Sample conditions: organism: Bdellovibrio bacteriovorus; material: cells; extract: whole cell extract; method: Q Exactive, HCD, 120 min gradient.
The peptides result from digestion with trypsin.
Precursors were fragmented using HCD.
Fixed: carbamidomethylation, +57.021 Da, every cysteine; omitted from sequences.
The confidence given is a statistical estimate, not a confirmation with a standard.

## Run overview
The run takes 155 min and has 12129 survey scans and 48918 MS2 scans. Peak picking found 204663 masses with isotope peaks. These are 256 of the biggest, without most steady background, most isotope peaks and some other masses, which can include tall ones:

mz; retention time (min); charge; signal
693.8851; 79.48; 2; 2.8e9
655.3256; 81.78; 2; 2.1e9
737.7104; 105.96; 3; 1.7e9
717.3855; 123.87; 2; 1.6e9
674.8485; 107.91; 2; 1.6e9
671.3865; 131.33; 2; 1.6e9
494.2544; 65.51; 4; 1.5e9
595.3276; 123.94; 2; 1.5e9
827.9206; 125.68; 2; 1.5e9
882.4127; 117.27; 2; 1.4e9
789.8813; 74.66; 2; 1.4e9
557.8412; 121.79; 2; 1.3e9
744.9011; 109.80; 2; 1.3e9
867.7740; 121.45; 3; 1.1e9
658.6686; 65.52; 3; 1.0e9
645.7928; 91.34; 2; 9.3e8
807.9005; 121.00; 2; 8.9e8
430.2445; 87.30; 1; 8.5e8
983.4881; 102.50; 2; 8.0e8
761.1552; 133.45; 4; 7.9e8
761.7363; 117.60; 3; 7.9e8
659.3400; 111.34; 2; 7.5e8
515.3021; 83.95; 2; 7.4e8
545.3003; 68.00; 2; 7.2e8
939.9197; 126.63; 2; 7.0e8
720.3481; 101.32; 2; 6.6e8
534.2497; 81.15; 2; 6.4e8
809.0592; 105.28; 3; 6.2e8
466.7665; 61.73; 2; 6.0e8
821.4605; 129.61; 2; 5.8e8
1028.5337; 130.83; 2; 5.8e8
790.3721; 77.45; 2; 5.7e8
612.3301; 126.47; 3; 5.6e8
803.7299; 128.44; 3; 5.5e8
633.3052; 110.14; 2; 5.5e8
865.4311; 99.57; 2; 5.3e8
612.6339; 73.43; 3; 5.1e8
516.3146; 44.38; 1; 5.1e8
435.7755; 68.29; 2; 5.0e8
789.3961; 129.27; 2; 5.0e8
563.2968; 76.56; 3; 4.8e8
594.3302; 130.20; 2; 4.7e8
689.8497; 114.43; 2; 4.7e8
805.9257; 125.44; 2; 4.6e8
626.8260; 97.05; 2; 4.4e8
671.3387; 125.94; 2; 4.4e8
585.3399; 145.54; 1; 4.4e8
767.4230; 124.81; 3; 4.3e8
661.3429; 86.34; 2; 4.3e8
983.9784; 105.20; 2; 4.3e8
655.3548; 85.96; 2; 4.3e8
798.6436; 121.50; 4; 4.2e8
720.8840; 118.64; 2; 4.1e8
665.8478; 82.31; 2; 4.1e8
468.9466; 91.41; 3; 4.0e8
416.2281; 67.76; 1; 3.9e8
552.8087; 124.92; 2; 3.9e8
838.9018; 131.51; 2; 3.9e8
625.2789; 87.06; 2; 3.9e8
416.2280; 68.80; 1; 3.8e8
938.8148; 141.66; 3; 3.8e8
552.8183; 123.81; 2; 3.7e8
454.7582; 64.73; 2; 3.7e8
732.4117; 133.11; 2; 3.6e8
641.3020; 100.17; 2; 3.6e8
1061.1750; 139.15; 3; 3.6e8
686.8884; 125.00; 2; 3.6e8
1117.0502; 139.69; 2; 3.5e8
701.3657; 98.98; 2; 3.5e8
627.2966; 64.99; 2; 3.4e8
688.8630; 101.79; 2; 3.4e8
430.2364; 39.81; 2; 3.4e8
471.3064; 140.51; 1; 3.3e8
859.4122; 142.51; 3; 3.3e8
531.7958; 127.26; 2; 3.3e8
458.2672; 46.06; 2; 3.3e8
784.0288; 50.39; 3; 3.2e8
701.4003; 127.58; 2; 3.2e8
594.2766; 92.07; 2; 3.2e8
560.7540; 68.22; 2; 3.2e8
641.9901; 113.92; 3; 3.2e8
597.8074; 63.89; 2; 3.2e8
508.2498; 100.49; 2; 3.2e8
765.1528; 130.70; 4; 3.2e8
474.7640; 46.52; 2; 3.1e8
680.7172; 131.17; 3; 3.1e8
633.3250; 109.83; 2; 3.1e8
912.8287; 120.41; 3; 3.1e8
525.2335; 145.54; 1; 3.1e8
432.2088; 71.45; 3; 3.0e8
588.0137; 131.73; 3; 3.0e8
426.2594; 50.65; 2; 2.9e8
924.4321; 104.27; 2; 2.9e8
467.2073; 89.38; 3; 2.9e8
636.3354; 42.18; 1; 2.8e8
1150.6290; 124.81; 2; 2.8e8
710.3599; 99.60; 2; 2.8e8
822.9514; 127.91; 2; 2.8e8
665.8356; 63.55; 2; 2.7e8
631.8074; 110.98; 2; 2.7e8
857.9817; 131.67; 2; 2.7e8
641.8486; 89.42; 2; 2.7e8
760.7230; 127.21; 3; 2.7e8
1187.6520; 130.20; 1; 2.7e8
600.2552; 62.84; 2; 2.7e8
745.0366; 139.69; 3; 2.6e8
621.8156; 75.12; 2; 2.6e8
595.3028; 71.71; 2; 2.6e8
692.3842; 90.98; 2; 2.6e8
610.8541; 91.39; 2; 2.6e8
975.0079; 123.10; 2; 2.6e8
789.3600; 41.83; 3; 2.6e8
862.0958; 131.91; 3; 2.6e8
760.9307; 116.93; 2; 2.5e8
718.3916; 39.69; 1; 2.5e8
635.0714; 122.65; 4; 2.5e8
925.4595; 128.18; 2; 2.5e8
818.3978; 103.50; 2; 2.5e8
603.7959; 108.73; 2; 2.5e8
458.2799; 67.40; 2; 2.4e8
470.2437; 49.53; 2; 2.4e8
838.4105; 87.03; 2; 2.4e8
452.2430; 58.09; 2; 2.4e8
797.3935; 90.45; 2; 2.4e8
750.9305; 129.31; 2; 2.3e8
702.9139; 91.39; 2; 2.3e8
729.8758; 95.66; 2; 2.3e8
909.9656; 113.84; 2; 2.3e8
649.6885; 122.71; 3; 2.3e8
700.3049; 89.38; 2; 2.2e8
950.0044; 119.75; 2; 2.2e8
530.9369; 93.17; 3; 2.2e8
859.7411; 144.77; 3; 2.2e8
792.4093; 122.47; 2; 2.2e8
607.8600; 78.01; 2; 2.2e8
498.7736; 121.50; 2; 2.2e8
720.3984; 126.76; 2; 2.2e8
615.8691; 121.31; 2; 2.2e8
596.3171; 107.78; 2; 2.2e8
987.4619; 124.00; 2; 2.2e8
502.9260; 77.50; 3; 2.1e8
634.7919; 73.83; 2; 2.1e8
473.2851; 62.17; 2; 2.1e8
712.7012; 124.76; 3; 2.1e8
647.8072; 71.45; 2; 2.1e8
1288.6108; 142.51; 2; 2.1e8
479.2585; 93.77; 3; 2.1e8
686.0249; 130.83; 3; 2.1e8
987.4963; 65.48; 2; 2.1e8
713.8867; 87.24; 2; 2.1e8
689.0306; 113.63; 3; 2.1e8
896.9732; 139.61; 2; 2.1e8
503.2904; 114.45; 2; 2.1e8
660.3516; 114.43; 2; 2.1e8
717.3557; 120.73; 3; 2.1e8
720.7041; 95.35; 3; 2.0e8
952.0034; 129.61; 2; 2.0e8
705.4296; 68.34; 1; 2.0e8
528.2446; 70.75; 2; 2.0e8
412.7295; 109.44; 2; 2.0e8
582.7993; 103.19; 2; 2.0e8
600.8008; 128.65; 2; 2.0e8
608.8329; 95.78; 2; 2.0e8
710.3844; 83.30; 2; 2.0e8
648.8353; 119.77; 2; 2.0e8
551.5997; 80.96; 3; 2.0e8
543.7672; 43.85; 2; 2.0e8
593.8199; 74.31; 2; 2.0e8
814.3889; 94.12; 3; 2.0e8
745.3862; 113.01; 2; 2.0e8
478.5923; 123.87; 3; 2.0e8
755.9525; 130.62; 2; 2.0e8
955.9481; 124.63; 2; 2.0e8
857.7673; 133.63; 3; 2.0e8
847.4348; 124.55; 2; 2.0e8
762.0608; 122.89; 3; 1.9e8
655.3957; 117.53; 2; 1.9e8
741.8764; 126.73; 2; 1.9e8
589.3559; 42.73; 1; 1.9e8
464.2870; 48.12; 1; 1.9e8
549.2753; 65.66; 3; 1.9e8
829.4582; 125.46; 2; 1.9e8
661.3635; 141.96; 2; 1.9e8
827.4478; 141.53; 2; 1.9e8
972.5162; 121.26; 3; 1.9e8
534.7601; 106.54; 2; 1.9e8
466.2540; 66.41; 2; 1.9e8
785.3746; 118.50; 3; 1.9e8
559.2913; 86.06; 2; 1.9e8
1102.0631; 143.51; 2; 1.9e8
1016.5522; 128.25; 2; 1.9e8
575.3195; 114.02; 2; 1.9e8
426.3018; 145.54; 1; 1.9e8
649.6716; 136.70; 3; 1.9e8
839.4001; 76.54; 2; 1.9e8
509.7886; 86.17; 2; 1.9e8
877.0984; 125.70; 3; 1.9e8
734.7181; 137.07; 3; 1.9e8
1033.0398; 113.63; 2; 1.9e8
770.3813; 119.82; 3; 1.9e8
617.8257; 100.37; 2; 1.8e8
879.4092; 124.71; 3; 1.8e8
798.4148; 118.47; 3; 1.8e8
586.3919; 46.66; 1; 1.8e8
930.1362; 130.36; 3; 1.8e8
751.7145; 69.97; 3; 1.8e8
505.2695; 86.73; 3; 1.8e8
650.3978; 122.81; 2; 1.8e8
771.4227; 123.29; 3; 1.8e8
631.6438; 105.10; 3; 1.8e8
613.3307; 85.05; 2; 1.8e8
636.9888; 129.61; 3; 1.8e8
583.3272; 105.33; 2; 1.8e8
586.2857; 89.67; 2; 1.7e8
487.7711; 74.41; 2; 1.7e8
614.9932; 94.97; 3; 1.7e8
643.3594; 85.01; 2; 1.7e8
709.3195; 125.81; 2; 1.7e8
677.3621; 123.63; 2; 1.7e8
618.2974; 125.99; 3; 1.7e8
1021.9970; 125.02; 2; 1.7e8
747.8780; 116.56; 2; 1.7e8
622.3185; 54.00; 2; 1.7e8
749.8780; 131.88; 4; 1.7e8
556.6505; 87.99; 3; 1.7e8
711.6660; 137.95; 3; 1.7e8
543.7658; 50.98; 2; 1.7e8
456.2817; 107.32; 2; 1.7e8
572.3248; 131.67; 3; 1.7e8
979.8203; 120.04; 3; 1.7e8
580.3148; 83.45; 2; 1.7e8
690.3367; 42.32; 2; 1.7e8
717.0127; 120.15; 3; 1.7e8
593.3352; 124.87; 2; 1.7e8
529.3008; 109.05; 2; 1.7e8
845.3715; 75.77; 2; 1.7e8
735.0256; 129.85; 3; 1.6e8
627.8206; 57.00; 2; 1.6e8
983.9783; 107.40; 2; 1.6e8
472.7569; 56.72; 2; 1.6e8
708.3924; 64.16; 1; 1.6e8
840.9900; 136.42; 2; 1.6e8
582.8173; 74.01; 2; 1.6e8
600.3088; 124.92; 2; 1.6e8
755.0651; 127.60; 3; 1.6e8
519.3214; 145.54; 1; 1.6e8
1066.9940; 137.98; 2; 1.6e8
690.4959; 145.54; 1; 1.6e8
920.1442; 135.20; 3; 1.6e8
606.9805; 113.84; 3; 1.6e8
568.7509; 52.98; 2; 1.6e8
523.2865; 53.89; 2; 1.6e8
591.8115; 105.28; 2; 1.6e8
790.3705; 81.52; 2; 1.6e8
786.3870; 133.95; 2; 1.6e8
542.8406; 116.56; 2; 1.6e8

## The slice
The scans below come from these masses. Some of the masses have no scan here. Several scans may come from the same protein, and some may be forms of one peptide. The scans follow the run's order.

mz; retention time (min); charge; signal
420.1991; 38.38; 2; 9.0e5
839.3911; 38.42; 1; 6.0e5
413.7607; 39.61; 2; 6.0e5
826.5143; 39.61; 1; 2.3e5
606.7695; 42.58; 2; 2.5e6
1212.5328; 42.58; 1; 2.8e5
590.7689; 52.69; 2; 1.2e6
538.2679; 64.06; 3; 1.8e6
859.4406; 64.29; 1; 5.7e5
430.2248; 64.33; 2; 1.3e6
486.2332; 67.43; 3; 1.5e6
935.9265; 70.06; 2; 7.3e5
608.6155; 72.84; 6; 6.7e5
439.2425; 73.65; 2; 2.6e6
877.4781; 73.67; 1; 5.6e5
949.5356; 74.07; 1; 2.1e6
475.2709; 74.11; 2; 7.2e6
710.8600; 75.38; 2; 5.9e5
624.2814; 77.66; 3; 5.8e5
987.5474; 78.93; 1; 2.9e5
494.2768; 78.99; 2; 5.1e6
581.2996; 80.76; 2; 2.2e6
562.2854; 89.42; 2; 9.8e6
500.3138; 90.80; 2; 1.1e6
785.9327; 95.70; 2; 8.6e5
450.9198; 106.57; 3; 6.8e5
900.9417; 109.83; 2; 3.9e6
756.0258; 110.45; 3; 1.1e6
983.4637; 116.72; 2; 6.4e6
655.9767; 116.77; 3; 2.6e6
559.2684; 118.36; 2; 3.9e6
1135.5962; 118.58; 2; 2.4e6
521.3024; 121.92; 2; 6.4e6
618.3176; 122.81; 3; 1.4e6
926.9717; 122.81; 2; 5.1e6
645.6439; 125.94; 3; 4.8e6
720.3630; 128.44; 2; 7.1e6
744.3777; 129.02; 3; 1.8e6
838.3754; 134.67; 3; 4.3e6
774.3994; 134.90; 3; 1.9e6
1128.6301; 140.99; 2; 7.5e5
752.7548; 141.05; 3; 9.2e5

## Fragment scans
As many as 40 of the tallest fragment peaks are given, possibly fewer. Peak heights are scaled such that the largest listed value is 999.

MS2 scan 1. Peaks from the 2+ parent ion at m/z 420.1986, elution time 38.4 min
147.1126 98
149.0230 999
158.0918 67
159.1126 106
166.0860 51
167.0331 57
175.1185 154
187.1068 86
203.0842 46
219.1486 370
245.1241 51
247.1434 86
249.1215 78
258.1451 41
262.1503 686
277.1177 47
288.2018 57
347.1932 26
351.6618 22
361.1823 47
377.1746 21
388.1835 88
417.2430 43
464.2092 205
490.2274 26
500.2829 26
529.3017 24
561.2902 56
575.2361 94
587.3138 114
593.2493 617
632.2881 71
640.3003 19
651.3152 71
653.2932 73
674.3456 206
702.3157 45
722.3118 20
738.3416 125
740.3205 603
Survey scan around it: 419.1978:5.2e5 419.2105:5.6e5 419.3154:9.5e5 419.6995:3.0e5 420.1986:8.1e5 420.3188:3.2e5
Peptide candidates: {"VFESDSR": "99%"}
Protein: DedA protein (dedA, Q6MRJ9)
What each peak is:
262.1503 y2
593.2493 y5
740.3205 y6
219.1486 a2
464.2092 y4
175.1185 y1
575.2361 y5-H2O
247.1434 b2
249.1215 int FE-CO
158.0918 y1-NH3
245.1241 y2-NH3
277.1177 int FE
377.1746 y3
722.3118 y6-H2O

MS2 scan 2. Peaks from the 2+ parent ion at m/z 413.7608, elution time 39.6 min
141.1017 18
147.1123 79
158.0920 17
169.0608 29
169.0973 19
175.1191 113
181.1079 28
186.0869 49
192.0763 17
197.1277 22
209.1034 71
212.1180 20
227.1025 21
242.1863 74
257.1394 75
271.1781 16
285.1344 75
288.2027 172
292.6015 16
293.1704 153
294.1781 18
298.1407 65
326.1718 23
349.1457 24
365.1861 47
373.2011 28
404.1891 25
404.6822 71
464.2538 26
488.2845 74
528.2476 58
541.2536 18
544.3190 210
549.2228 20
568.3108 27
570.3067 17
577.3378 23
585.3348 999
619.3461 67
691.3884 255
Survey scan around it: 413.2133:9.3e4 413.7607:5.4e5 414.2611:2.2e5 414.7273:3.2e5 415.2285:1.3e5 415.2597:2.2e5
Peptide candidates: {"LKPAEIR": "95%"}
Protein: STAS domain-containing protein (Bd1409, Q6MN53)
What each peak is:
585.3348 y5
288.2027 y2
293.1704 y5^2+
175.1191 y1
242.1863 b2
488.2845 y4
298.1407 int PAE
568.3108 y5-NH3
197.1277 b4-NH3^2+
169.0973 int PA
141.1017 int PA-CO
158.0920 y1-NH3
271.1781 y2-NH3

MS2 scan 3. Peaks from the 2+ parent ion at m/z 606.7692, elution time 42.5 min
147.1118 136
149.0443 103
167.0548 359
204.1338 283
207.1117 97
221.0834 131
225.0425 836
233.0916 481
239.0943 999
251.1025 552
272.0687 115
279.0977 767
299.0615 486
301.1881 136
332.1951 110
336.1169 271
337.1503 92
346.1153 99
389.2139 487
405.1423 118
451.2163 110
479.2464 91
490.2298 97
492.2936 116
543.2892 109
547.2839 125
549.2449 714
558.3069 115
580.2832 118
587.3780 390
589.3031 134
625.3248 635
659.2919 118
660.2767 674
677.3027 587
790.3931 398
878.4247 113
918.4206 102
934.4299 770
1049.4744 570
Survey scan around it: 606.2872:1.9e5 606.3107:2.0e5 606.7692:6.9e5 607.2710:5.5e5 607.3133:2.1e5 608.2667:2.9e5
Peptide candidates: {"YDGSLQCGQGK": "99%"}
Protein: Lipoprotein (Bd2032, Q6MLH8)
What each peak is:
934.4299 y9
279.0977 b2
549.2449 y5
660.2767 y6-NH3
677.3027 y6
1049.4744 y10
251.1025 a2
389.2139 y4
790.3931 y7
204.1338 y2
336.1169 b3
147.1118 y1
405.1423 b4-H2O
332.1951 y3
346.1153 int QCG

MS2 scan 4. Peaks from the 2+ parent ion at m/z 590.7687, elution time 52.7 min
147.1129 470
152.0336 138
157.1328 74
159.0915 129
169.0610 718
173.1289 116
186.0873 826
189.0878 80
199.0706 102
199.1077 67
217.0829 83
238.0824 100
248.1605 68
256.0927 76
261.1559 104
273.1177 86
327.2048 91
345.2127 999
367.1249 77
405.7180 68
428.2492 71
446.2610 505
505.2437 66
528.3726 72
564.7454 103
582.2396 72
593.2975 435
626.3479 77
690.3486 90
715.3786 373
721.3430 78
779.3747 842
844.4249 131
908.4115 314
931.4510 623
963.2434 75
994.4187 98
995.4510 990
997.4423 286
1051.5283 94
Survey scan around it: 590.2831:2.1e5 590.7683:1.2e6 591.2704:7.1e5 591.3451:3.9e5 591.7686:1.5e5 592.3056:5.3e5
Peptide candidates: {"GQSEWM(+15.99)TPTK": "99%"}
Protein: PilZ domain-containing protein (Bd1996, Q6MLL2)
What each peak is:
345.2127 y3
995.4510 y8
779.3747 y6
186.0873 b2
169.0610 b2-NH3
931.4510 y8-CH4SO
446.2610 y4
147.1129 y1
593.2975 y5
715.3786 y6-CH4SO
908.4115 y7
844.4249 y7-CH4SO
159.0915 imm(W)
199.0706 int SE-H2O
327.2048 y3-H2O
273.1177 b3
217.0829 int SE
189.0878 int SE-CO
256.0927 b3-NH3
428.2492 y4-H2O
248.1605 y2
199.1077 int TP

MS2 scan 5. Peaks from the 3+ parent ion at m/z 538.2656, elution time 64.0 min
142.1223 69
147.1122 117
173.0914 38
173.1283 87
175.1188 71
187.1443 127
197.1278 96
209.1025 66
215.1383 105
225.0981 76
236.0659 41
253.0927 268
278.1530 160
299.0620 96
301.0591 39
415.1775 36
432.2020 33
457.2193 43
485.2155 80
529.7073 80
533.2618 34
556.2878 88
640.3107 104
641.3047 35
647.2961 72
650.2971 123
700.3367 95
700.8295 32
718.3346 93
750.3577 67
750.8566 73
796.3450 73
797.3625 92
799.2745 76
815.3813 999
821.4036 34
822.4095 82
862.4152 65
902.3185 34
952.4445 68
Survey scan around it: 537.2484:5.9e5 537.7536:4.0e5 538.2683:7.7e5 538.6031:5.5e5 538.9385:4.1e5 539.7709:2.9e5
Peptide candidates: {"ITVFEAHPAGGTPCR": "90%"}
Protein: Putative glutamate--cysteine ligase 2 (Bd2263, Q6MKW4)
What each peak is:
815.3813 y8
187.1443 a2
650.2971 y12^2+
215.1383 b2
197.1278 b2-H2O
718.3346 y7
797.3625 y8-H2O
485.2155 int FEAH
750.8566 y14^2+ 13C
647.2961 y6
175.1188 y1
952.4445 y9
750.3577 y14^2+
209.1025 int AH
415.1775 y3-NH3
432.2020 y3

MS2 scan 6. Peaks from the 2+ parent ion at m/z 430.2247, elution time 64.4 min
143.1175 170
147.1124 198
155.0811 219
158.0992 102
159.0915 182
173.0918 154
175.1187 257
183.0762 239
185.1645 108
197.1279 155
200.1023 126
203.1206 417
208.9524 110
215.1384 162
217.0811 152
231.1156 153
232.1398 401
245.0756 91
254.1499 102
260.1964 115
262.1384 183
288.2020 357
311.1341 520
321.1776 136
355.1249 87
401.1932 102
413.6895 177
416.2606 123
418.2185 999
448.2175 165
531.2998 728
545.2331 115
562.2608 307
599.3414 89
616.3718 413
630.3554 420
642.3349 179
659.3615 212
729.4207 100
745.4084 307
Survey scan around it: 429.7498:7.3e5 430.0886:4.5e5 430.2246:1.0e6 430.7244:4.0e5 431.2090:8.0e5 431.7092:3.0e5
Peptide candidates: {"EAQIWGR": "99%"}
Protein: PilZ domain-containing protein (Bd1996, Q6MLL2)
What each peak is:
418.2185 y3
531.2998 y4
311.1341 b3-H2O
232.1398 y2
175.1187 y1
183.0762 b2-H2O
659.3615 y5
159.0915 imm(W)
642.3349 y5-NH3
173.0918 a2
200.1023 int AQ
401.1932 y3-NH3

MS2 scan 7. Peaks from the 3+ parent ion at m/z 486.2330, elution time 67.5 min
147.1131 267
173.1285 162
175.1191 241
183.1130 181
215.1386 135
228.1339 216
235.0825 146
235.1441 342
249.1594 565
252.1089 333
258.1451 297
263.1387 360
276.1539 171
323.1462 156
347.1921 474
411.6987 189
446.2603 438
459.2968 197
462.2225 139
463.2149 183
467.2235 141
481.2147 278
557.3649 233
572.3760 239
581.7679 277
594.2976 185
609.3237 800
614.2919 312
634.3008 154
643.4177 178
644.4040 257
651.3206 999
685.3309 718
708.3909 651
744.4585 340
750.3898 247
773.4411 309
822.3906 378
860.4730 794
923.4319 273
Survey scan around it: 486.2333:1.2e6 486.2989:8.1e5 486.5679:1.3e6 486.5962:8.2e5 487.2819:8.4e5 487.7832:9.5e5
Peptide candidates: {"YLEQTHAFYER": "99%"}
Protein: DedA protein (dedA, Q6MRJ9)
What each peak is:
685.3309 y5
249.1594 a2
822.3906 y6
614.2919 y4
581.7679 y9-H2O^2+
923.4319 y7
175.1191 y1
411.6987 y6^2+
467.2235 y3
462.2225 y7^2+
Probably mixed in: NHATGLGVVYVAEK, 3+, precursor 486.60. Ions: y1 147.1131, b2 252.1089, y2 276.1539, b3 323.1462, y3 347.1921, y4 446.2603, b5 481.2147, b6 594.2976, y5 609.3237, b7 651.3206, y6 708.3909, b8 750.3898

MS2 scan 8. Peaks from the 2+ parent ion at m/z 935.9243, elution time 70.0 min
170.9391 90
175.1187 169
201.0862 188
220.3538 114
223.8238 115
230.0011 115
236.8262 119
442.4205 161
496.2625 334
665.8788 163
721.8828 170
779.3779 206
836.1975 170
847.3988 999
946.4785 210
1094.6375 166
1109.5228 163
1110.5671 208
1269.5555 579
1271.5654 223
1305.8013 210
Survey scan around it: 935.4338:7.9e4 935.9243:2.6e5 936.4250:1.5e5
Peptide candidates: {"AEITGECYVSTYPSHR selected as M+1": "90%"}
Protein: Lipoprotein (Bd1981, Q6MLM6)
What each peak is:
847.3988 y7
1269.5555 y10
496.2625 y4
946.4785 y8
201.0862 b2
175.1187 y1
1109.5228 y9

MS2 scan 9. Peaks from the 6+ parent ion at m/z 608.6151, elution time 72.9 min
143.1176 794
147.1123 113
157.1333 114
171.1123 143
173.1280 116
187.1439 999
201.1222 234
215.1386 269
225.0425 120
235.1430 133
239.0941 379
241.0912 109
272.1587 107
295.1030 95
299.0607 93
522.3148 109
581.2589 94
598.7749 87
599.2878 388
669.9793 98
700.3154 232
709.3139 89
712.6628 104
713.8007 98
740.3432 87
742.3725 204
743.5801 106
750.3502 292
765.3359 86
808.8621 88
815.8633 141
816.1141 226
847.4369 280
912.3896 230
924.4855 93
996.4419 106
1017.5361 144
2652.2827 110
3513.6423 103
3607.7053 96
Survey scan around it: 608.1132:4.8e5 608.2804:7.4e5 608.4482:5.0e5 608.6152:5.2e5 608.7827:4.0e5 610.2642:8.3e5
Peptide candidates: no confident match

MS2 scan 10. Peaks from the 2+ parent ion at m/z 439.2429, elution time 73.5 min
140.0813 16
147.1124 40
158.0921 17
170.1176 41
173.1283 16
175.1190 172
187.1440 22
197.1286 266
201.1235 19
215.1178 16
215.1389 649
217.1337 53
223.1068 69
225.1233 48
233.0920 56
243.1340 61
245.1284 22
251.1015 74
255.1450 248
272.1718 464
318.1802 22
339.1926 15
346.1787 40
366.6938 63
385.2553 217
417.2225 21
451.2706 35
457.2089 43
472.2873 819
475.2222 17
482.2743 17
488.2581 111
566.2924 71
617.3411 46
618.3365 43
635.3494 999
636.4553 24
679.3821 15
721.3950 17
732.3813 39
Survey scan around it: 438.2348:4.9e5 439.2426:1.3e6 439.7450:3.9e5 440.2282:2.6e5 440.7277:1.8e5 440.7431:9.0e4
Peptide candidates: {"EIYSIPR": "99%"}
Protein: PilZ domain-containing protein (Bd1996, Q6MLL2)
What each peak is:
635.3494 y5
472.2873 y4
215.1389 a2
272.1718 y2
255.1450 y2-NH3
385.2553 y3
175.1190 y1
251.1015 int YS
223.1068 int YS-CO
243.1340 b2
233.0920 int YS-H2O
225.1233 b2-H2O
617.3411 y5-H2O
318.1802 y5^2+
201.1235 int SI
475.2222 b4-H2O
158.0921 y1-NH3
173.1283 int SI-CO

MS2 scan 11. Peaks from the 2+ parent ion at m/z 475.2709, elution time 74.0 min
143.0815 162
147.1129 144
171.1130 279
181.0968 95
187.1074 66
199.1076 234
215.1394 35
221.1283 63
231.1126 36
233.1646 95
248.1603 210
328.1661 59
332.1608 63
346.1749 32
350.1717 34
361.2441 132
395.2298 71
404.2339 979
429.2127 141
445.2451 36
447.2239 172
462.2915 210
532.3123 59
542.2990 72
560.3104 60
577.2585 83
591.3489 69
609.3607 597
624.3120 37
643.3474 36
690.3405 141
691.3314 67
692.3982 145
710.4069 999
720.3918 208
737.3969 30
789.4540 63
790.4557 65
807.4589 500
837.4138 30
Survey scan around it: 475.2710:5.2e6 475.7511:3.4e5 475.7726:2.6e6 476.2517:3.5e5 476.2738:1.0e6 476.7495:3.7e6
Peptide candidates: {"AAPTFTLTK": "99%"}
Protein: Lipoprotein (Bd1981, Q6MLM6)
What each peak is:
710.4069 y6
404.2339 y7^2+
609.3607 y5
807.4589 y7
171.1130 int PT-CO
199.1076 int PT
248.1603 y2
462.2915 y4
447.2239 int PTFT
143.0815 b2
692.3982 y6-H2O
147.1129 y1
361.2441 y3
181.0968 int PT-H2O
395.2298 y7-H2O^2+
591.3489 y5-H2O
790.4557 y7-H2O 13C
789.4540 y7-H2O
332.1608 int TFT-H2O
560.3104 int PTFTL
328.1661 int PTF-H2O
215.1394 int TL
350.1717 int TFT
346.1749 int PTF

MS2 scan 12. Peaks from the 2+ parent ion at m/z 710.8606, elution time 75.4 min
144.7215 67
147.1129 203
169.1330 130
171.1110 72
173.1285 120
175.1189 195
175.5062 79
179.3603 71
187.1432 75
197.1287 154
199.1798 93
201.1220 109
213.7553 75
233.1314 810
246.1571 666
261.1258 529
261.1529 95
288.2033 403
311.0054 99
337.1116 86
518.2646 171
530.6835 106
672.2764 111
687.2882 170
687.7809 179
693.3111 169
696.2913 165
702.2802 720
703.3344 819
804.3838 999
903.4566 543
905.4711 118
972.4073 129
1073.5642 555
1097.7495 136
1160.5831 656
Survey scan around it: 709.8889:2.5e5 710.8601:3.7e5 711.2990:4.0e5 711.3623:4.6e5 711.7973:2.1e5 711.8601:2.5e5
Peptide candidates: {"M(+15.99)LSGLVTPTSGDAR": "99%"}
Protein: ABC-type daunorubicin resistance ATP-binding protein (drrA, Q6MHF8)
What each peak is:
804.3838 y8
703.3344 y7
233.1314 a2
246.1571 y2
1160.5831 y12
1073.5642 y11
903.4566 y9
261.1258 b2
175.1189 y1
518.2646 b5
197.1287 b2-CH4SO
173.1285 int LS-CO
201.1220 int LS
171.1110 int GL

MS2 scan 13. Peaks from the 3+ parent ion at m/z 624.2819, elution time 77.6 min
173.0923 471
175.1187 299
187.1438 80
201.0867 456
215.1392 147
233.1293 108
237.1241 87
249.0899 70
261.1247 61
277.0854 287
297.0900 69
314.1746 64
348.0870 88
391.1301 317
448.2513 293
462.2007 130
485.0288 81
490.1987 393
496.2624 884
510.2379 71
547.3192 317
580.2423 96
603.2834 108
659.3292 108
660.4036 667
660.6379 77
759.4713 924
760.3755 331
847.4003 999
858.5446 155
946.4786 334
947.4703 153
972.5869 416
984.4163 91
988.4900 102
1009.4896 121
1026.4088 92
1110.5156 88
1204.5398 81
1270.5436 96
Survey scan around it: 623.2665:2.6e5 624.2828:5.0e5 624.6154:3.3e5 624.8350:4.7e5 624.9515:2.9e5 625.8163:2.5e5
Peptide candidates: {"AEITGECYVSTYPSHR selected as M+1": "90%"}
Protein: Lipoprotein (Bd1981, Q6MLM6)
What each peak is:
847.4003 y7
496.2624 y4
173.0923 a2
201.0867 b2
946.4786 y8
760.3755 y6
175.1187 y1
215.1392 int IT
233.1293 int YP-CO
659.3292 y5
187.1438 int IT-CO
314.1746 b3
261.1247 int YP

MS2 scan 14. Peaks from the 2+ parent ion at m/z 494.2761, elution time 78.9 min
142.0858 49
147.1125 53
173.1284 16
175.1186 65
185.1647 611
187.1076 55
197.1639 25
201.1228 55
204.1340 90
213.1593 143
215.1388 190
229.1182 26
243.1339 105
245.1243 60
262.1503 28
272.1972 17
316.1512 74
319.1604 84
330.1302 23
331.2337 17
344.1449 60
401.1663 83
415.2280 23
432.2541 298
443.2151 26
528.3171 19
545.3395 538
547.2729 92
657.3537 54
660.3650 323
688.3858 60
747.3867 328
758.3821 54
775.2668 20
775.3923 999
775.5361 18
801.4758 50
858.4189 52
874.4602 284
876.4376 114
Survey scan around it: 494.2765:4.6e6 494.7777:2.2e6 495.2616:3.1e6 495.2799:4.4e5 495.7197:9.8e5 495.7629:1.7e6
Peptide candidates: {"IVDDLGISR": "99%"}
Protein: PilZ domain-containing protein (Bd1996, Q6MLL2)
What each peak is:
775.3923 y7
185.1647 a2
545.3395 y5
660.3650 y6
432.2541 y4
874.4602 y8
213.1593 b2
401.1663 int DDLG
175.1186 y1
344.1449 int DDL
245.1243 y2-NH3
201.1228 int IS
262.1503 y2
229.1182 int DL
443.2151 b4
415.2280 y4-NH3
330.1302 int VDD
528.3171 y5-NH3
173.1284 int IS-CO

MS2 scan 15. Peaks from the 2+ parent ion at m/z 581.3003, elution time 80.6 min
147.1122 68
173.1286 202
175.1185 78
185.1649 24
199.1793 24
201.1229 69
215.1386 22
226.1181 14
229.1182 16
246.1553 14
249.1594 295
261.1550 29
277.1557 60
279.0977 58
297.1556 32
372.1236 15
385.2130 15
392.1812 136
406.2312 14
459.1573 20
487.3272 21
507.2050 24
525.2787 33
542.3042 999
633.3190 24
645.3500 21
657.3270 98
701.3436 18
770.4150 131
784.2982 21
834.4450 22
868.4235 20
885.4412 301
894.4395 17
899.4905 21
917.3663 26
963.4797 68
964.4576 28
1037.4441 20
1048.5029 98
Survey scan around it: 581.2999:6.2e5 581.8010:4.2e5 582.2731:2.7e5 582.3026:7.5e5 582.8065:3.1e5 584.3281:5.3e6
Peptide candidates: {"IYDLDPAQAR": "99%"}
Protein: ABC-type daunorubicin resistance ATP-binding protein (drrA, Q6MHF8)
What each peak is:
542.3042 y5
885.4412 y8
249.1594 a2
392.1812 b3
770.4150 y7
657.3270 y6
1048.5029 y9
175.1185 y1
201.1229 int DL-CO
277.1557 b2
279.0977 int YD
525.2787 y5-NH3
297.1556 int PAQ
507.2050 int YDLD
229.1182 int DL
246.1553 y2

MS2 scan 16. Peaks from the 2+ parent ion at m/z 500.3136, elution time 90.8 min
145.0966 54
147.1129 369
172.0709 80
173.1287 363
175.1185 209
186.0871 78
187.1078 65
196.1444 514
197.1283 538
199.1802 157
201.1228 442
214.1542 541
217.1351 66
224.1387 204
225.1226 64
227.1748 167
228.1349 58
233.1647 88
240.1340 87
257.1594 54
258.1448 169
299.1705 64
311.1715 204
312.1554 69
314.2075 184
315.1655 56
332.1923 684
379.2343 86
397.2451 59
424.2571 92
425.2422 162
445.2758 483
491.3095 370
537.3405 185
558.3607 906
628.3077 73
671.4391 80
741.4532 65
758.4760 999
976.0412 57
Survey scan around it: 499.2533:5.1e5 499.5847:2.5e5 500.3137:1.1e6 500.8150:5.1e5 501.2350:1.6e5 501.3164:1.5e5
Peptide candidates: {"QISILLGQK": "99%"}
Protein: ABC-type daunorubicin resistance ATP-binding protein (drrA, Q6MHF8)
What each peak is:
758.4760 y7
558.3607 y5
332.1923 y3
214.1542 a2
445.2758 y4
201.1228 int IS
491.3095 prec-H2O^2+
147.1129 y1
173.1287 int IS-CO
224.1387 b2-H2O
311.1715 b3-H2O
537.3405 b5-H2O
314.2075 int ISI
258.1448 y2-NH3
227.1748 int IL
425.2422 b4-NH3
199.1802 int IL-CO
424.2571 b4-H2O
671.4391 y6
186.0871 int GQ
312.1554 b3-NH3
741.4532 y7-NH3
299.1705 int LGQ
225.1226 b2-NH3
315.1655 y3-NH3
257.1594 y2-H2O

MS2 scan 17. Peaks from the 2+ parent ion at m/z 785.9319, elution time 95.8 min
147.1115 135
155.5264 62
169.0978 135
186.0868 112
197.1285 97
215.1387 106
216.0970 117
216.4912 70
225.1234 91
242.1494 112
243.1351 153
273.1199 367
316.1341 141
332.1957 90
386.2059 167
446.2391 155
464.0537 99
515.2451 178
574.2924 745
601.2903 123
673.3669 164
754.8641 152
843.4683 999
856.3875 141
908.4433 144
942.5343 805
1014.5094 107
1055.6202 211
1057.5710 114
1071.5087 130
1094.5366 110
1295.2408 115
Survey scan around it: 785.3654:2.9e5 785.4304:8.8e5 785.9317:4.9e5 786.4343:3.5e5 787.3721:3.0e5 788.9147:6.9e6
Peptide candidates: {"IESGQIVGLVGANGAGK selected as M+1": "99%"}
Protein: ABC-type daunorubicin resistance ATP-binding protein (drrA, Q6MHF8)
What each peak is:
843.4683 y10
942.5343 y11
574.2924 y7
273.1199 int SGQ
1055.6202 y12
515.2451 b5
386.2059 int SGQI
673.3669 y8
446.2391 y5
243.1351 b2
147.1115 y1
186.0868 int GQ
242.1494 int QI
215.1387 a2
225.1234 b2-H2O
332.1957 y4

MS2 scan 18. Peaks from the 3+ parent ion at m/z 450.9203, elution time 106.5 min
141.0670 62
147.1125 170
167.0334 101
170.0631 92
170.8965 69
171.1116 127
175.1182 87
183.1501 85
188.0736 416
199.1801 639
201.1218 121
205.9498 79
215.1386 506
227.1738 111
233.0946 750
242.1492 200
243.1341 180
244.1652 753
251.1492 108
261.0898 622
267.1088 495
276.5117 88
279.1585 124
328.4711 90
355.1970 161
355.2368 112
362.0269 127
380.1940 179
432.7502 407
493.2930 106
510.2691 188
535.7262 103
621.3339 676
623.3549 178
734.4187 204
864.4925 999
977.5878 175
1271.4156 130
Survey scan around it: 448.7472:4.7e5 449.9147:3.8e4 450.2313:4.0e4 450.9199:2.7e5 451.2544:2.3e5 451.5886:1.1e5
Peptide candidates: {"MEIIGALLHEPK": "99%"}
Protein: ABC-type daunorubicin resistance ATP-binding protein (drrA, Q6MHF8)
What each peak is:
864.4925 y8
244.1652 y2
233.0946 a2
199.1801 int II-CO
261.0898 b2
215.1386 int EI-CO
267.1088 int HE
432.7502 y8^2+
242.1492 int IGA
510.2691 y4
243.1341 int EI
380.1940 int LHE
623.3549 y5
147.1125 y1
355.1970 y3-H2O
171.1116 int IG
227.1738 int II
251.1492 int LH

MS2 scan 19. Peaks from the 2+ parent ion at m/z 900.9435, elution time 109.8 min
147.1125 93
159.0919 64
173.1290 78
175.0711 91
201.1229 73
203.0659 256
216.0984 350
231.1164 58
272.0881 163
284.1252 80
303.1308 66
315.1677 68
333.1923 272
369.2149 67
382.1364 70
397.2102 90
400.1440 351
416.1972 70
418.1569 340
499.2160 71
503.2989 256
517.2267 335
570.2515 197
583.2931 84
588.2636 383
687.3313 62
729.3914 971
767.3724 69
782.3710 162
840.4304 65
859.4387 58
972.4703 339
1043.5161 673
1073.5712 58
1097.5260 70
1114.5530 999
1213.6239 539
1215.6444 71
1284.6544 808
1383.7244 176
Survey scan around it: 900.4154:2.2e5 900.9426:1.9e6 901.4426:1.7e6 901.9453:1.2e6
Peptide candidates: {"DSSQVAVAANEPEGLWK": "99%"}
Protein: PilZ domain-containing protein (Bd1996, Q6MLL2)
What each peak is:
1114.5530 y10
729.3914 y6
1284.6544 y12
1043.5161 y9
1213.6239 y11
588.2636 b6
400.1440 b4-H2O
216.0984 int SQ
418.1569 b4
972.4703 y8
517.2267 b5
333.1923 y2
203.0659 b2
503.2989 y4
570.2515 b6-H2O
1383.7244 y13
272.0881 b3-H2O
147.1125 y1
175.0711 a2
397.2102 int PEGL
284.1252 int PEG
499.2160 b5-H2O
1097.5260 y10-NH3
315.1677 int SQV
303.1308 int SSQ
840.4304 y7-H2O
159.0919 imm(W)
687.3313 b7

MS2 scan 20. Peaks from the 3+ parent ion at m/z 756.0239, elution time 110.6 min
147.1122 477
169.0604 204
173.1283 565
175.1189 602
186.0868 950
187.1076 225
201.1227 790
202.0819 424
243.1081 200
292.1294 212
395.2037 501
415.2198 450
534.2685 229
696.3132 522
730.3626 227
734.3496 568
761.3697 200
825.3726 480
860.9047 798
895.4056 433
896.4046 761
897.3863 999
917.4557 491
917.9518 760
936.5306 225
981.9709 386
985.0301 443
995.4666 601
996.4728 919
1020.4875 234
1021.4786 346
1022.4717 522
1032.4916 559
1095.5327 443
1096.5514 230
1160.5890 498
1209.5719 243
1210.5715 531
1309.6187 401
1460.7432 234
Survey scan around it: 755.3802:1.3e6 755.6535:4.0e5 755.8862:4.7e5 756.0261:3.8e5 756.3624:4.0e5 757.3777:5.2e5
Peptide candidates: {"SNTELAENEEVDFEDVIRR selected as M+1": "90%"}
Protein: ABC-type daunorubicin resistance ATP-binding protein (drrA, Q6MHF8)
What each peak is:
860.9047 y14^2+
917.9518 y15^2+ 13C
175.1189 y1
1032.4916 y17^2+
917.4557 y15^2+
202.0819 b2
981.9709 y16^2+

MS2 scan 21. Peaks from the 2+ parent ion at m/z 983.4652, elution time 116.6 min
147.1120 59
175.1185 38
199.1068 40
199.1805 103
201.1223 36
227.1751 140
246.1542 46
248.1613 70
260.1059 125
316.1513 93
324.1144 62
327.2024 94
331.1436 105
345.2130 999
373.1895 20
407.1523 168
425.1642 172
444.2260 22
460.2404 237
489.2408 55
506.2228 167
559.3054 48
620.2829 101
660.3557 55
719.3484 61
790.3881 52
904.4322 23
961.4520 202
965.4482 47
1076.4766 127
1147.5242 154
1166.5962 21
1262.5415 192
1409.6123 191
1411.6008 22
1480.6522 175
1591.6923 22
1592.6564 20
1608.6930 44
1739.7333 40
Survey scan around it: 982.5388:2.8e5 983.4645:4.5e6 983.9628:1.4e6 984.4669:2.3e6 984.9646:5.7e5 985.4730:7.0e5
Peptide candidates: {"IIMQAFDADGNAVMNEAR": "99%"}
Protein: Lipoprotein (Bd1981, Q6MLM6)
What each peak is:
961.4520 y9
1262.5415 y12
1409.6123 y13
1480.6522 y14
1147.5242 y11
227.1751 b2
1076.4766 y10
331.1436 int MQA
199.1805 a2
620.2829 y5
719.3484 y6
489.2408 y4
790.3881 y7
246.1542 y2
1608.6930 y15
1739.7333 y16
175.1185 y1
904.4322 y8
1591.6923 y15-NH3
444.2260 int IMQA
373.1895 int IMQ

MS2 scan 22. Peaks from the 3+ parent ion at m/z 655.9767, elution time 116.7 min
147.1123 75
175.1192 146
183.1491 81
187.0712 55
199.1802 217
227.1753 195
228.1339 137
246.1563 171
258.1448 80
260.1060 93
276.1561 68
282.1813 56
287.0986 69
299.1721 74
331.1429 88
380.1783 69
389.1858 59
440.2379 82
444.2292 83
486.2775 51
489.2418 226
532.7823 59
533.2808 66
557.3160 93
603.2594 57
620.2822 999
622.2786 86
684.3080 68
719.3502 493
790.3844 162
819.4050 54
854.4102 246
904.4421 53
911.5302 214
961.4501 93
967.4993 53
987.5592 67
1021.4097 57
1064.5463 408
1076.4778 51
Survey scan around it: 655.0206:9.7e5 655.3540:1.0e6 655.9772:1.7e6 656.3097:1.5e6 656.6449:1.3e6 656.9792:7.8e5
Same neutral mass as scan 21, at another charge and at about the same time. The peaks in common include that scan's y1, y2, y4, y5, y6, y7, y9 and y10.
Peptide candidates: {"IIMQAFDADGNAVMNEAR": "99%"}
Protein: Lipoprotein (Bd1981, Q6MLM6)
What each peak is:
620.2822 y5
719.3502 y6
489.2418 y4
199.1802 a2
227.1753 b2
246.1563 y2
790.3844 y7
175.1192 y1
260.1060 int MQ
557.3160 b5
961.4501 y9
331.1429 int MQA
444.2292 int IMQA
287.0986 int DGN
603.2594 y5-NH3
187.0712 int DA
819.4050 b7
486.2775 b4
1076.4778 y10

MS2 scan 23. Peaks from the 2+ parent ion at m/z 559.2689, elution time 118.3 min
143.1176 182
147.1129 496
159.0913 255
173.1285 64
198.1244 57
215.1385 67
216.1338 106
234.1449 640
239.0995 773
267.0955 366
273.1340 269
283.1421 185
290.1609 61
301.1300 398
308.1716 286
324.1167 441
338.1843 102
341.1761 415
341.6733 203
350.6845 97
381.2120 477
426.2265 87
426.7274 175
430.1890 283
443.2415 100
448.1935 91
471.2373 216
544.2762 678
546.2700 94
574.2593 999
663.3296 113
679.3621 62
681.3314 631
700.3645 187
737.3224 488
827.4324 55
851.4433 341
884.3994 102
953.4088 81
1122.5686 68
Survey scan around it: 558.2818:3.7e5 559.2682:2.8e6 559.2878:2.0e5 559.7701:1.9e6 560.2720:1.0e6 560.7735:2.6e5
Peptide candidates: no confident match

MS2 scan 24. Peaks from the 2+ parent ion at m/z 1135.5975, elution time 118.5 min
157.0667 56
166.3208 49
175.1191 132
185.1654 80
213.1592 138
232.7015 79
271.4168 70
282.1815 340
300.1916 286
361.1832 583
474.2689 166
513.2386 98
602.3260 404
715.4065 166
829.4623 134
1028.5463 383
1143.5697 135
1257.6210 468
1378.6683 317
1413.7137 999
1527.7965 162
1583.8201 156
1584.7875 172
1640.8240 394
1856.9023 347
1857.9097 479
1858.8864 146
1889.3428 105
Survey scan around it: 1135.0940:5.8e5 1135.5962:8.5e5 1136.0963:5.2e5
Peptide candidates: {"VISISEGGLGVNDAQNLQIGER selected as M+1": "99%"}
Protein: PilZ domain-containing protein (Bd1996, Q6MLL2)
What each peak is:
1413.7137 y13
361.1832 y3
1857.9097 y18 13C
1257.6210 y11
602.3260 y5
1640.8240 y16
1028.5463 y9
1856.9023 y18
282.1815 b3-H2O
300.1916 b3
474.2689 y4
715.4065 y6
1583.8201 y15
213.1592 b2
1143.5697 y10
829.4623 y7
175.1191 y1
185.1654 a2

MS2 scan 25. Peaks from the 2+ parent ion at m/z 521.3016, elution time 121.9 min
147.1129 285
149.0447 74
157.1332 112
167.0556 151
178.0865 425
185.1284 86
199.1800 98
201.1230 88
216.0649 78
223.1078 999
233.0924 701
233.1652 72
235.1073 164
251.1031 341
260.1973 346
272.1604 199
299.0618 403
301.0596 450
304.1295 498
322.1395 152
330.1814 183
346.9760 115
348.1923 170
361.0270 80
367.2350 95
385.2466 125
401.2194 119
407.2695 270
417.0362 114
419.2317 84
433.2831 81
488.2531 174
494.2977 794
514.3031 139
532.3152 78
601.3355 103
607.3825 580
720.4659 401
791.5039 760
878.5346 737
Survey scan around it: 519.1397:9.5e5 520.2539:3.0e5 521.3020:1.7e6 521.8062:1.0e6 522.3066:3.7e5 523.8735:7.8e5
Peptide candidates: {"YSALISFLK": "99%"}
Protein: PilZ domain-containing protein (Bd1996, Q6MLL2)
What each peak is:
223.1078 a2
494.2977 y4
791.5039 y7
878.5346 y8
233.0924 b2-H2O
607.3825 y5
304.1295 b3-H2O
720.4659 y6
260.1973 y2
251.1031 b2
147.1129 y1
407.2695 y3
272.1604 int SAL
330.1814 int ISF-H2O
348.1923 int ISF
235.1073 int SF
322.1395 b3
385.2466 int SALI
157.1332 int AL-CO
201.1230 int IS
185.1284 int AL

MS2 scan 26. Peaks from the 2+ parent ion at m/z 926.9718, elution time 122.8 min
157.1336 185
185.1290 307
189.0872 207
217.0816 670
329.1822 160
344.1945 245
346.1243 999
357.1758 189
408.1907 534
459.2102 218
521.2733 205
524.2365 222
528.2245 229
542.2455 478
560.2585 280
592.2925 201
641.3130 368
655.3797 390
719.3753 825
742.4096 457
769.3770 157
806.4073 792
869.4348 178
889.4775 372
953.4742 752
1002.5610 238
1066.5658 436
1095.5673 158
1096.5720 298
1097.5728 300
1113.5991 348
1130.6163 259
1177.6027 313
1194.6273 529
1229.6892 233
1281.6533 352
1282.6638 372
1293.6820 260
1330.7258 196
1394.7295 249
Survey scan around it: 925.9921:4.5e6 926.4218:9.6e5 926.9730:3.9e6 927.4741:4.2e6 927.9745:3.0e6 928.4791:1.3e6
Peptide candidates: {"SEELTVQLFSPTINM(+15.99)K": "99%"}
Protein: Lipoprotein (Bd1981, Q6MLM6)
What each peak is:
346.1243 b3
719.3753 y6
806.4073 y7
953.4742 y8
217.0816 b2
408.1907 y3
1194.6273 y10
542.2455 b5-H2O
742.4096 y7-CH4SO
1066.5658 y9
655.3797 y6-CH4SO
889.4775 y8-CH4SO
641.3130 b6-H2O
1177.6027 y10-NH3
560.2585 b5
1293.6820 y11
1130.6163 y10-CH4SO
1394.7295 y12
344.1945 y3-CH4SO
1002.5610 y9-CH4SO
1229.6892 y11-CH4SO
459.2102 b4
189.0872 a2
521.2733 y4
329.1822 int TVQ
769.3770 b7-H2O

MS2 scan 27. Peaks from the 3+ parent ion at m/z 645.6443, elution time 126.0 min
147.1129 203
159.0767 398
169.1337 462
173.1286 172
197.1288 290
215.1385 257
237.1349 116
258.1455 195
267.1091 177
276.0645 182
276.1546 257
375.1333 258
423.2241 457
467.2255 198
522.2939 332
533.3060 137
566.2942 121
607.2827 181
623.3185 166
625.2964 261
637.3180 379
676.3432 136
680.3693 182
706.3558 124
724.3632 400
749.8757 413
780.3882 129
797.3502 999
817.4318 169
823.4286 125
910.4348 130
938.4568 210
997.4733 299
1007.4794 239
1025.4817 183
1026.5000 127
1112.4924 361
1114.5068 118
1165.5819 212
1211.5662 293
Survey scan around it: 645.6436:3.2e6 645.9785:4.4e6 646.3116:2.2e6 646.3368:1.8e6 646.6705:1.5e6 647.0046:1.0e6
Peptide candidates: {"TGSLEHVVDSLCDVFEK": "99%"}
Protein: Putative glutamate--cysteine ligase 2 (Bd2263, Q6MKW4)
What each peak is:
797.3502 y6
423.2241 y3
724.3632 b7
159.0767 b2
637.3180 y5
1112.4924 y9
522.2939 y4
997.4733 y8
1211.5662 y10
625.2964 b6
375.1333 int CDV
276.1546 y2
1007.4794 b10-H2O
938.4568 b9
147.1129 y1
467.2255 int SLEH
258.1455 y2-H2O
1025.4817 b10
276.0645 int CD
607.2827 b6-H2O
267.1091 int EH
910.4348 y7
823.4286 b8
706.3558 b7-H2O
237.1349 int HV

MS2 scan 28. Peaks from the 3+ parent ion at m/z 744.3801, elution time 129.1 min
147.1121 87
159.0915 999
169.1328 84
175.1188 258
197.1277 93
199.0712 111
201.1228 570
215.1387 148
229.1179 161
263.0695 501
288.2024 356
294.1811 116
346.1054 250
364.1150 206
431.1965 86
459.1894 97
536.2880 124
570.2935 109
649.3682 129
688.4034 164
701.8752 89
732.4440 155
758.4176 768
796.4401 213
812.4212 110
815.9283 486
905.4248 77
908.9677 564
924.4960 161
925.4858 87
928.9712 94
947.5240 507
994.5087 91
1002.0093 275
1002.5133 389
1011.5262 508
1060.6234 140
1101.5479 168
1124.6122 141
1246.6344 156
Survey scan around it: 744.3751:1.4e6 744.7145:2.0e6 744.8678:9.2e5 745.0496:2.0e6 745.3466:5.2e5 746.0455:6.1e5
Peptide candidates: {"DIWWDIRPSPNYGTLEIR": "99%"}
Protein: Putative glutamate--cysteine ligase 2 (Bd2263, Q6MKW4)
What each peak is:
159.0915 imm(W)
758.4176 y13^2+
201.1228 a2
908.9677 y15^2+
815.9283 y14^2+
1002.5133 y16^2+ 13C
288.2024 y2
1002.0093 y16^2+
175.1188 y1
688.4034 y6
229.1179 b2
1246.6344 y11
215.1387 int TL
197.1277 int TL-H2O
701.8752 y12^2+

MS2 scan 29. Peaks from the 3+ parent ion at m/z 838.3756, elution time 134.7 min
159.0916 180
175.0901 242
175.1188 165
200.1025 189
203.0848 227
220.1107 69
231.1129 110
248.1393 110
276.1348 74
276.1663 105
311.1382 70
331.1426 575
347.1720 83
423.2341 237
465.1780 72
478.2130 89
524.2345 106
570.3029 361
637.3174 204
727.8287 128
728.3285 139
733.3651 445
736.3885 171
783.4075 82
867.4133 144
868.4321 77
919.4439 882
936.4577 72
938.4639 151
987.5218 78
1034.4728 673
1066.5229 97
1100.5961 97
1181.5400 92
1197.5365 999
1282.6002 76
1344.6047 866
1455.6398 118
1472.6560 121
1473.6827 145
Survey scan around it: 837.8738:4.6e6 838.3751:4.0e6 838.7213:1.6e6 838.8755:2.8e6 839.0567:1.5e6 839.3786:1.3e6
Peptide candidates: unknown
Some peaks fit a peptide that may have been co-isolated: MAQFYDWYFFTR, 2+, precursor 837.87. Ions: y1 175.1188, b2 203.0848, y2 276.1663, b3 331.1426, y3 423.2341, b4 478.2130, y4 570.3029, y5 733.3651, y6 919.4439, y7 1034.4728, y8 1197.5365, y9 1344.6047, y10 1472.6560

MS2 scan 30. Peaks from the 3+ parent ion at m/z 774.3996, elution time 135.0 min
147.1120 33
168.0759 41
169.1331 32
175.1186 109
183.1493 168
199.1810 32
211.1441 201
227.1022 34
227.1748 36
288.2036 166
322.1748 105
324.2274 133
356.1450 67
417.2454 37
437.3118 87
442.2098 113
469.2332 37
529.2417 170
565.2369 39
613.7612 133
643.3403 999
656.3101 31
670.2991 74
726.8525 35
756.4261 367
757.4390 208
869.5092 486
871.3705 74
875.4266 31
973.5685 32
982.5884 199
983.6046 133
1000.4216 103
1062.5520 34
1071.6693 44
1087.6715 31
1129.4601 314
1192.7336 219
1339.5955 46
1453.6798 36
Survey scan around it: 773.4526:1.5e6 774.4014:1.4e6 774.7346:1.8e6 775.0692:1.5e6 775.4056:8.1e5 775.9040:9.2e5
Peptide candidates: none found

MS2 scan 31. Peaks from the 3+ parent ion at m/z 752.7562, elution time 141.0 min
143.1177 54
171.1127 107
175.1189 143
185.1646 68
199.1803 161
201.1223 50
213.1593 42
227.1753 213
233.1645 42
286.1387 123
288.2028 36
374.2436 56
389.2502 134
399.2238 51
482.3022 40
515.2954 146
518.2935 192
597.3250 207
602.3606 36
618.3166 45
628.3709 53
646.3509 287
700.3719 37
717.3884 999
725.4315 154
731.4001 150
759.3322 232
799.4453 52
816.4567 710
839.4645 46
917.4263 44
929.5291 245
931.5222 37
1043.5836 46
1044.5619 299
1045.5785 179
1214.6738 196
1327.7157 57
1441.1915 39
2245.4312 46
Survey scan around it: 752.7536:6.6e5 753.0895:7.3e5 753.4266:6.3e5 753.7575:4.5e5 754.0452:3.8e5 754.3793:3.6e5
Peptide candidates: {"ILFLDEPTIGLDIVAQETIR": "99%"}
Protein: ABC-type daunorubicin resistance ATP-binding protein (drrA, Q6MHF8)
What each peak is:
717.3884 y6
816.4567 y7
1044.5619 y9
646.3509 y5
227.1753 b2
597.3250 int PTIGLD
1214.6738 y11
518.2935 y4
199.1803 a2
731.4001 b6
175.1189 y1
389.2502 y3
286.1387 int GLD
171.1127 int IG
185.1646 int IV-CO
1327.7157 b12
374.2436 b3
143.1177 int IG-CO
399.2238 int IGLD
213.1593 int IV
288.2028 y2
602.3606 b5

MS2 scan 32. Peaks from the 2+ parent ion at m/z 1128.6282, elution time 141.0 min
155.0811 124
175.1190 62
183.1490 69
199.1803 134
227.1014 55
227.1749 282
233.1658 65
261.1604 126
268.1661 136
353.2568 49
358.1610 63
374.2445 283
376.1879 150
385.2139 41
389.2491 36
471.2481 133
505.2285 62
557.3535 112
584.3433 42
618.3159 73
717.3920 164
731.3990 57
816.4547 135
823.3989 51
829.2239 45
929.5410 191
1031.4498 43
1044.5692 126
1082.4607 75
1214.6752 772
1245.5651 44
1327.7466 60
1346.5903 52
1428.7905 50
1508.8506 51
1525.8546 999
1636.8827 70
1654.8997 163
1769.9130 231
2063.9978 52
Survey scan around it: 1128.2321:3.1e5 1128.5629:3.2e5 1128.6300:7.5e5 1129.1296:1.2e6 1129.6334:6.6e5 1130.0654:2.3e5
Same neutral mass as scan 31, in a different charge state and at about the same time. Recurring here: scan 31's b3, b6, y1, y3, y6, y7, y9 and y11.
Peptide candidates: {"ILFLDEPTIGLDIVAQETIR": "99%"}
Protein: ABC-type daunorubicin resistance ATP-binding protein (drrA, Q6MHF8)
What each peak is:
1525.8546 y14
1214.6752 y11
374.2445 b3
227.1749 b2
1769.9130 y16
929.5410 y8
717.3920 y6
1654.8997 y15
376.1879 int FLD
816.4547 y7
199.1803 a2
1044.5692 y9
261.1604 int LF
1636.8827 y15-H2O
233.1658 int LF-CO
358.1610 int LDE
505.2285 int FLDE
175.1190 y1
1327.7466 y12
731.3990 b6
227.1014 int EP
1508.8506 y14-NH3
1428.7905 y13
584.3433 b5-H2O
389.2491 y3

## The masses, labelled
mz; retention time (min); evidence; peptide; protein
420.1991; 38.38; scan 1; VFESDSR; dedA
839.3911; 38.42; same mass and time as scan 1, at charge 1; VFESDSR; dedA
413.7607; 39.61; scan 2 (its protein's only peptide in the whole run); LKPAEIR; STAS domain-containing protein (Q6MN53) (rests on one peptide)
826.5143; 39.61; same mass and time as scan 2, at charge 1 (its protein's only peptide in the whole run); LKPAEIR; STAS domain-containing protein (Q6MN53) (rests on one peptide)
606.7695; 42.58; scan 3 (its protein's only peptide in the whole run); YDGSLQCGQGK; Lipoprotein (Q6MLH8) (rests on one peptide)
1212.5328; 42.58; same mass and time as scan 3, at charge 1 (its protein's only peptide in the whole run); YDGSLQCGQGK; Lipoprotein (Q6MLH8) (rests on one peptide)
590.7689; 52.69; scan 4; GQSEWM(+15.99)TPTK; PilZ domain-containing protein (Q6MLL2)
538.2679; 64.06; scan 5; ITVFEAHPAGGTPCR; Bd2263
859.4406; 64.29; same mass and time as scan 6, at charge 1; EAQIWGR; PilZ domain-containing protein (Q6MLL2)
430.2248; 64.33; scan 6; EAQIWGR; PilZ domain-containing protein (Q6MLL2)
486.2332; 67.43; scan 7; YLEQTHAFYER; dedA
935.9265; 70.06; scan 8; AEITGECYVSTYPSHR selected as M+1; Lipoprotein (Q6MLM6)
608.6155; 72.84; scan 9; no label; -
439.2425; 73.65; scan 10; EIYSIPR; PilZ domain-containing protein (Q6MLL2)
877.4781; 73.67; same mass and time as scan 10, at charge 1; EIYSIPR; PilZ domain-containing protein (Q6MLL2)
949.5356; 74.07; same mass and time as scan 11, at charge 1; AAPTFTLTK; Lipoprotein (Q6MLM6)
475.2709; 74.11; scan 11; AAPTFTLTK; Lipoprotein (Q6MLM6)
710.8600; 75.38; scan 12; M(+15.99)LSGLVTPTSGDAR; drrA
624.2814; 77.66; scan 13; AEITGECYVSTYPSHR selected as M+1; Lipoprotein (Q6MLM6)
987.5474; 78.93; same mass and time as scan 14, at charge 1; IVDDLGISR; PilZ domain-containing protein (Q6MLL2)
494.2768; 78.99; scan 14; IVDDLGISR; PilZ domain-containing protein (Q6MLL2)
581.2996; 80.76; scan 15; IYDLDPAQAR; drrA
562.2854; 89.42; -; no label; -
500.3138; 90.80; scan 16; QISILLGQK; drrA
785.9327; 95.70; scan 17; IESGQIVGLVGANGAGK selected as M+1; drrA
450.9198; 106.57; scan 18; MEIIGALLHEPK; drrA
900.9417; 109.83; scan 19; DSSQVAVAANEPEGLWK; PilZ domain-containing protein (Q6MLL2)
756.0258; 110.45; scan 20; SNTELAENEEVDFEDVIRR selected as M+1; drrA
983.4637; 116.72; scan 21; IIMQAFDADGNAVMNEAR; Lipoprotein (Q6MLM6)
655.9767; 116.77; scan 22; IIMQAFDADGNAVMNEAR; Lipoprotein (Q6MLM6)
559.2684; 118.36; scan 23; no label; -
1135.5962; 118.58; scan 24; VISISEGGLGVNDAQNLQIGER selected as M+1; PilZ domain-containing protein (Q6MLL2)
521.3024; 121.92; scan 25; YSALISFLK; PilZ domain-containing protein (Q6MLL2)
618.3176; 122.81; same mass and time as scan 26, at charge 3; SEELTVQLFSPTINM(+15.99)K; Lipoprotein (Q6MLM6)
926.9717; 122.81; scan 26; SEELTVQLFSPTINM(+15.99)K; Lipoprotein (Q6MLM6)
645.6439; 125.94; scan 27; TGSLEHVVDSLCDVFEK; Bd2263
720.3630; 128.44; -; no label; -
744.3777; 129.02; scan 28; DIWWDIRPSPNYGTLEIR; Bd2263
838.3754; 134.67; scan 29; no label; -
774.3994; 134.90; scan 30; no label; -
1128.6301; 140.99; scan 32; ILFLDEPTIGLDIVAQETIR; drrA
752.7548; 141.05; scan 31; ILFLDEPTIGLDIVAQETIR; drrA

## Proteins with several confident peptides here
- Scans 1 and 7: 2 peptides of DedA protein (dedA, Q6MRJ9). These scans cover residues 108-114 and 120-130 of its 224 residues.
- Scans 4, 6, 10, 14, 19, 24 and 25: 7 peptides of PilZ domain-containing protein (Bd1996, Q6MLL2). These scans cover residues 32-48, 55-71, 84-92, 112-127 and 152-173 of its 227 residues.
- Scans 5, 27 and 28: 3 peptides of Putative glutamate--cysteine ligase 2 (Bd2263, Q6MKW4). These scans cover residues 184-198, 223-240 and 357-373 of its 378 residues.
- Scans 8, 11, 13, 21, 22 and 26: 4 peptides of Lipoprotein (Bd1981, Q6MLM6). These scans cover residues 47-62, 68-83 and 134-160 of its 160 residues.
- Scans 12, 15, 16, 17, 18, 20, 31 and 32: 7 peptides of ABC-type daunorubicin resistance ATP-binding protein (drrA, Q6MHF8). These scans cover residues 48-64, 70-83, 99-107, 126-135, 166-197 and 249-267 of its 276 residues.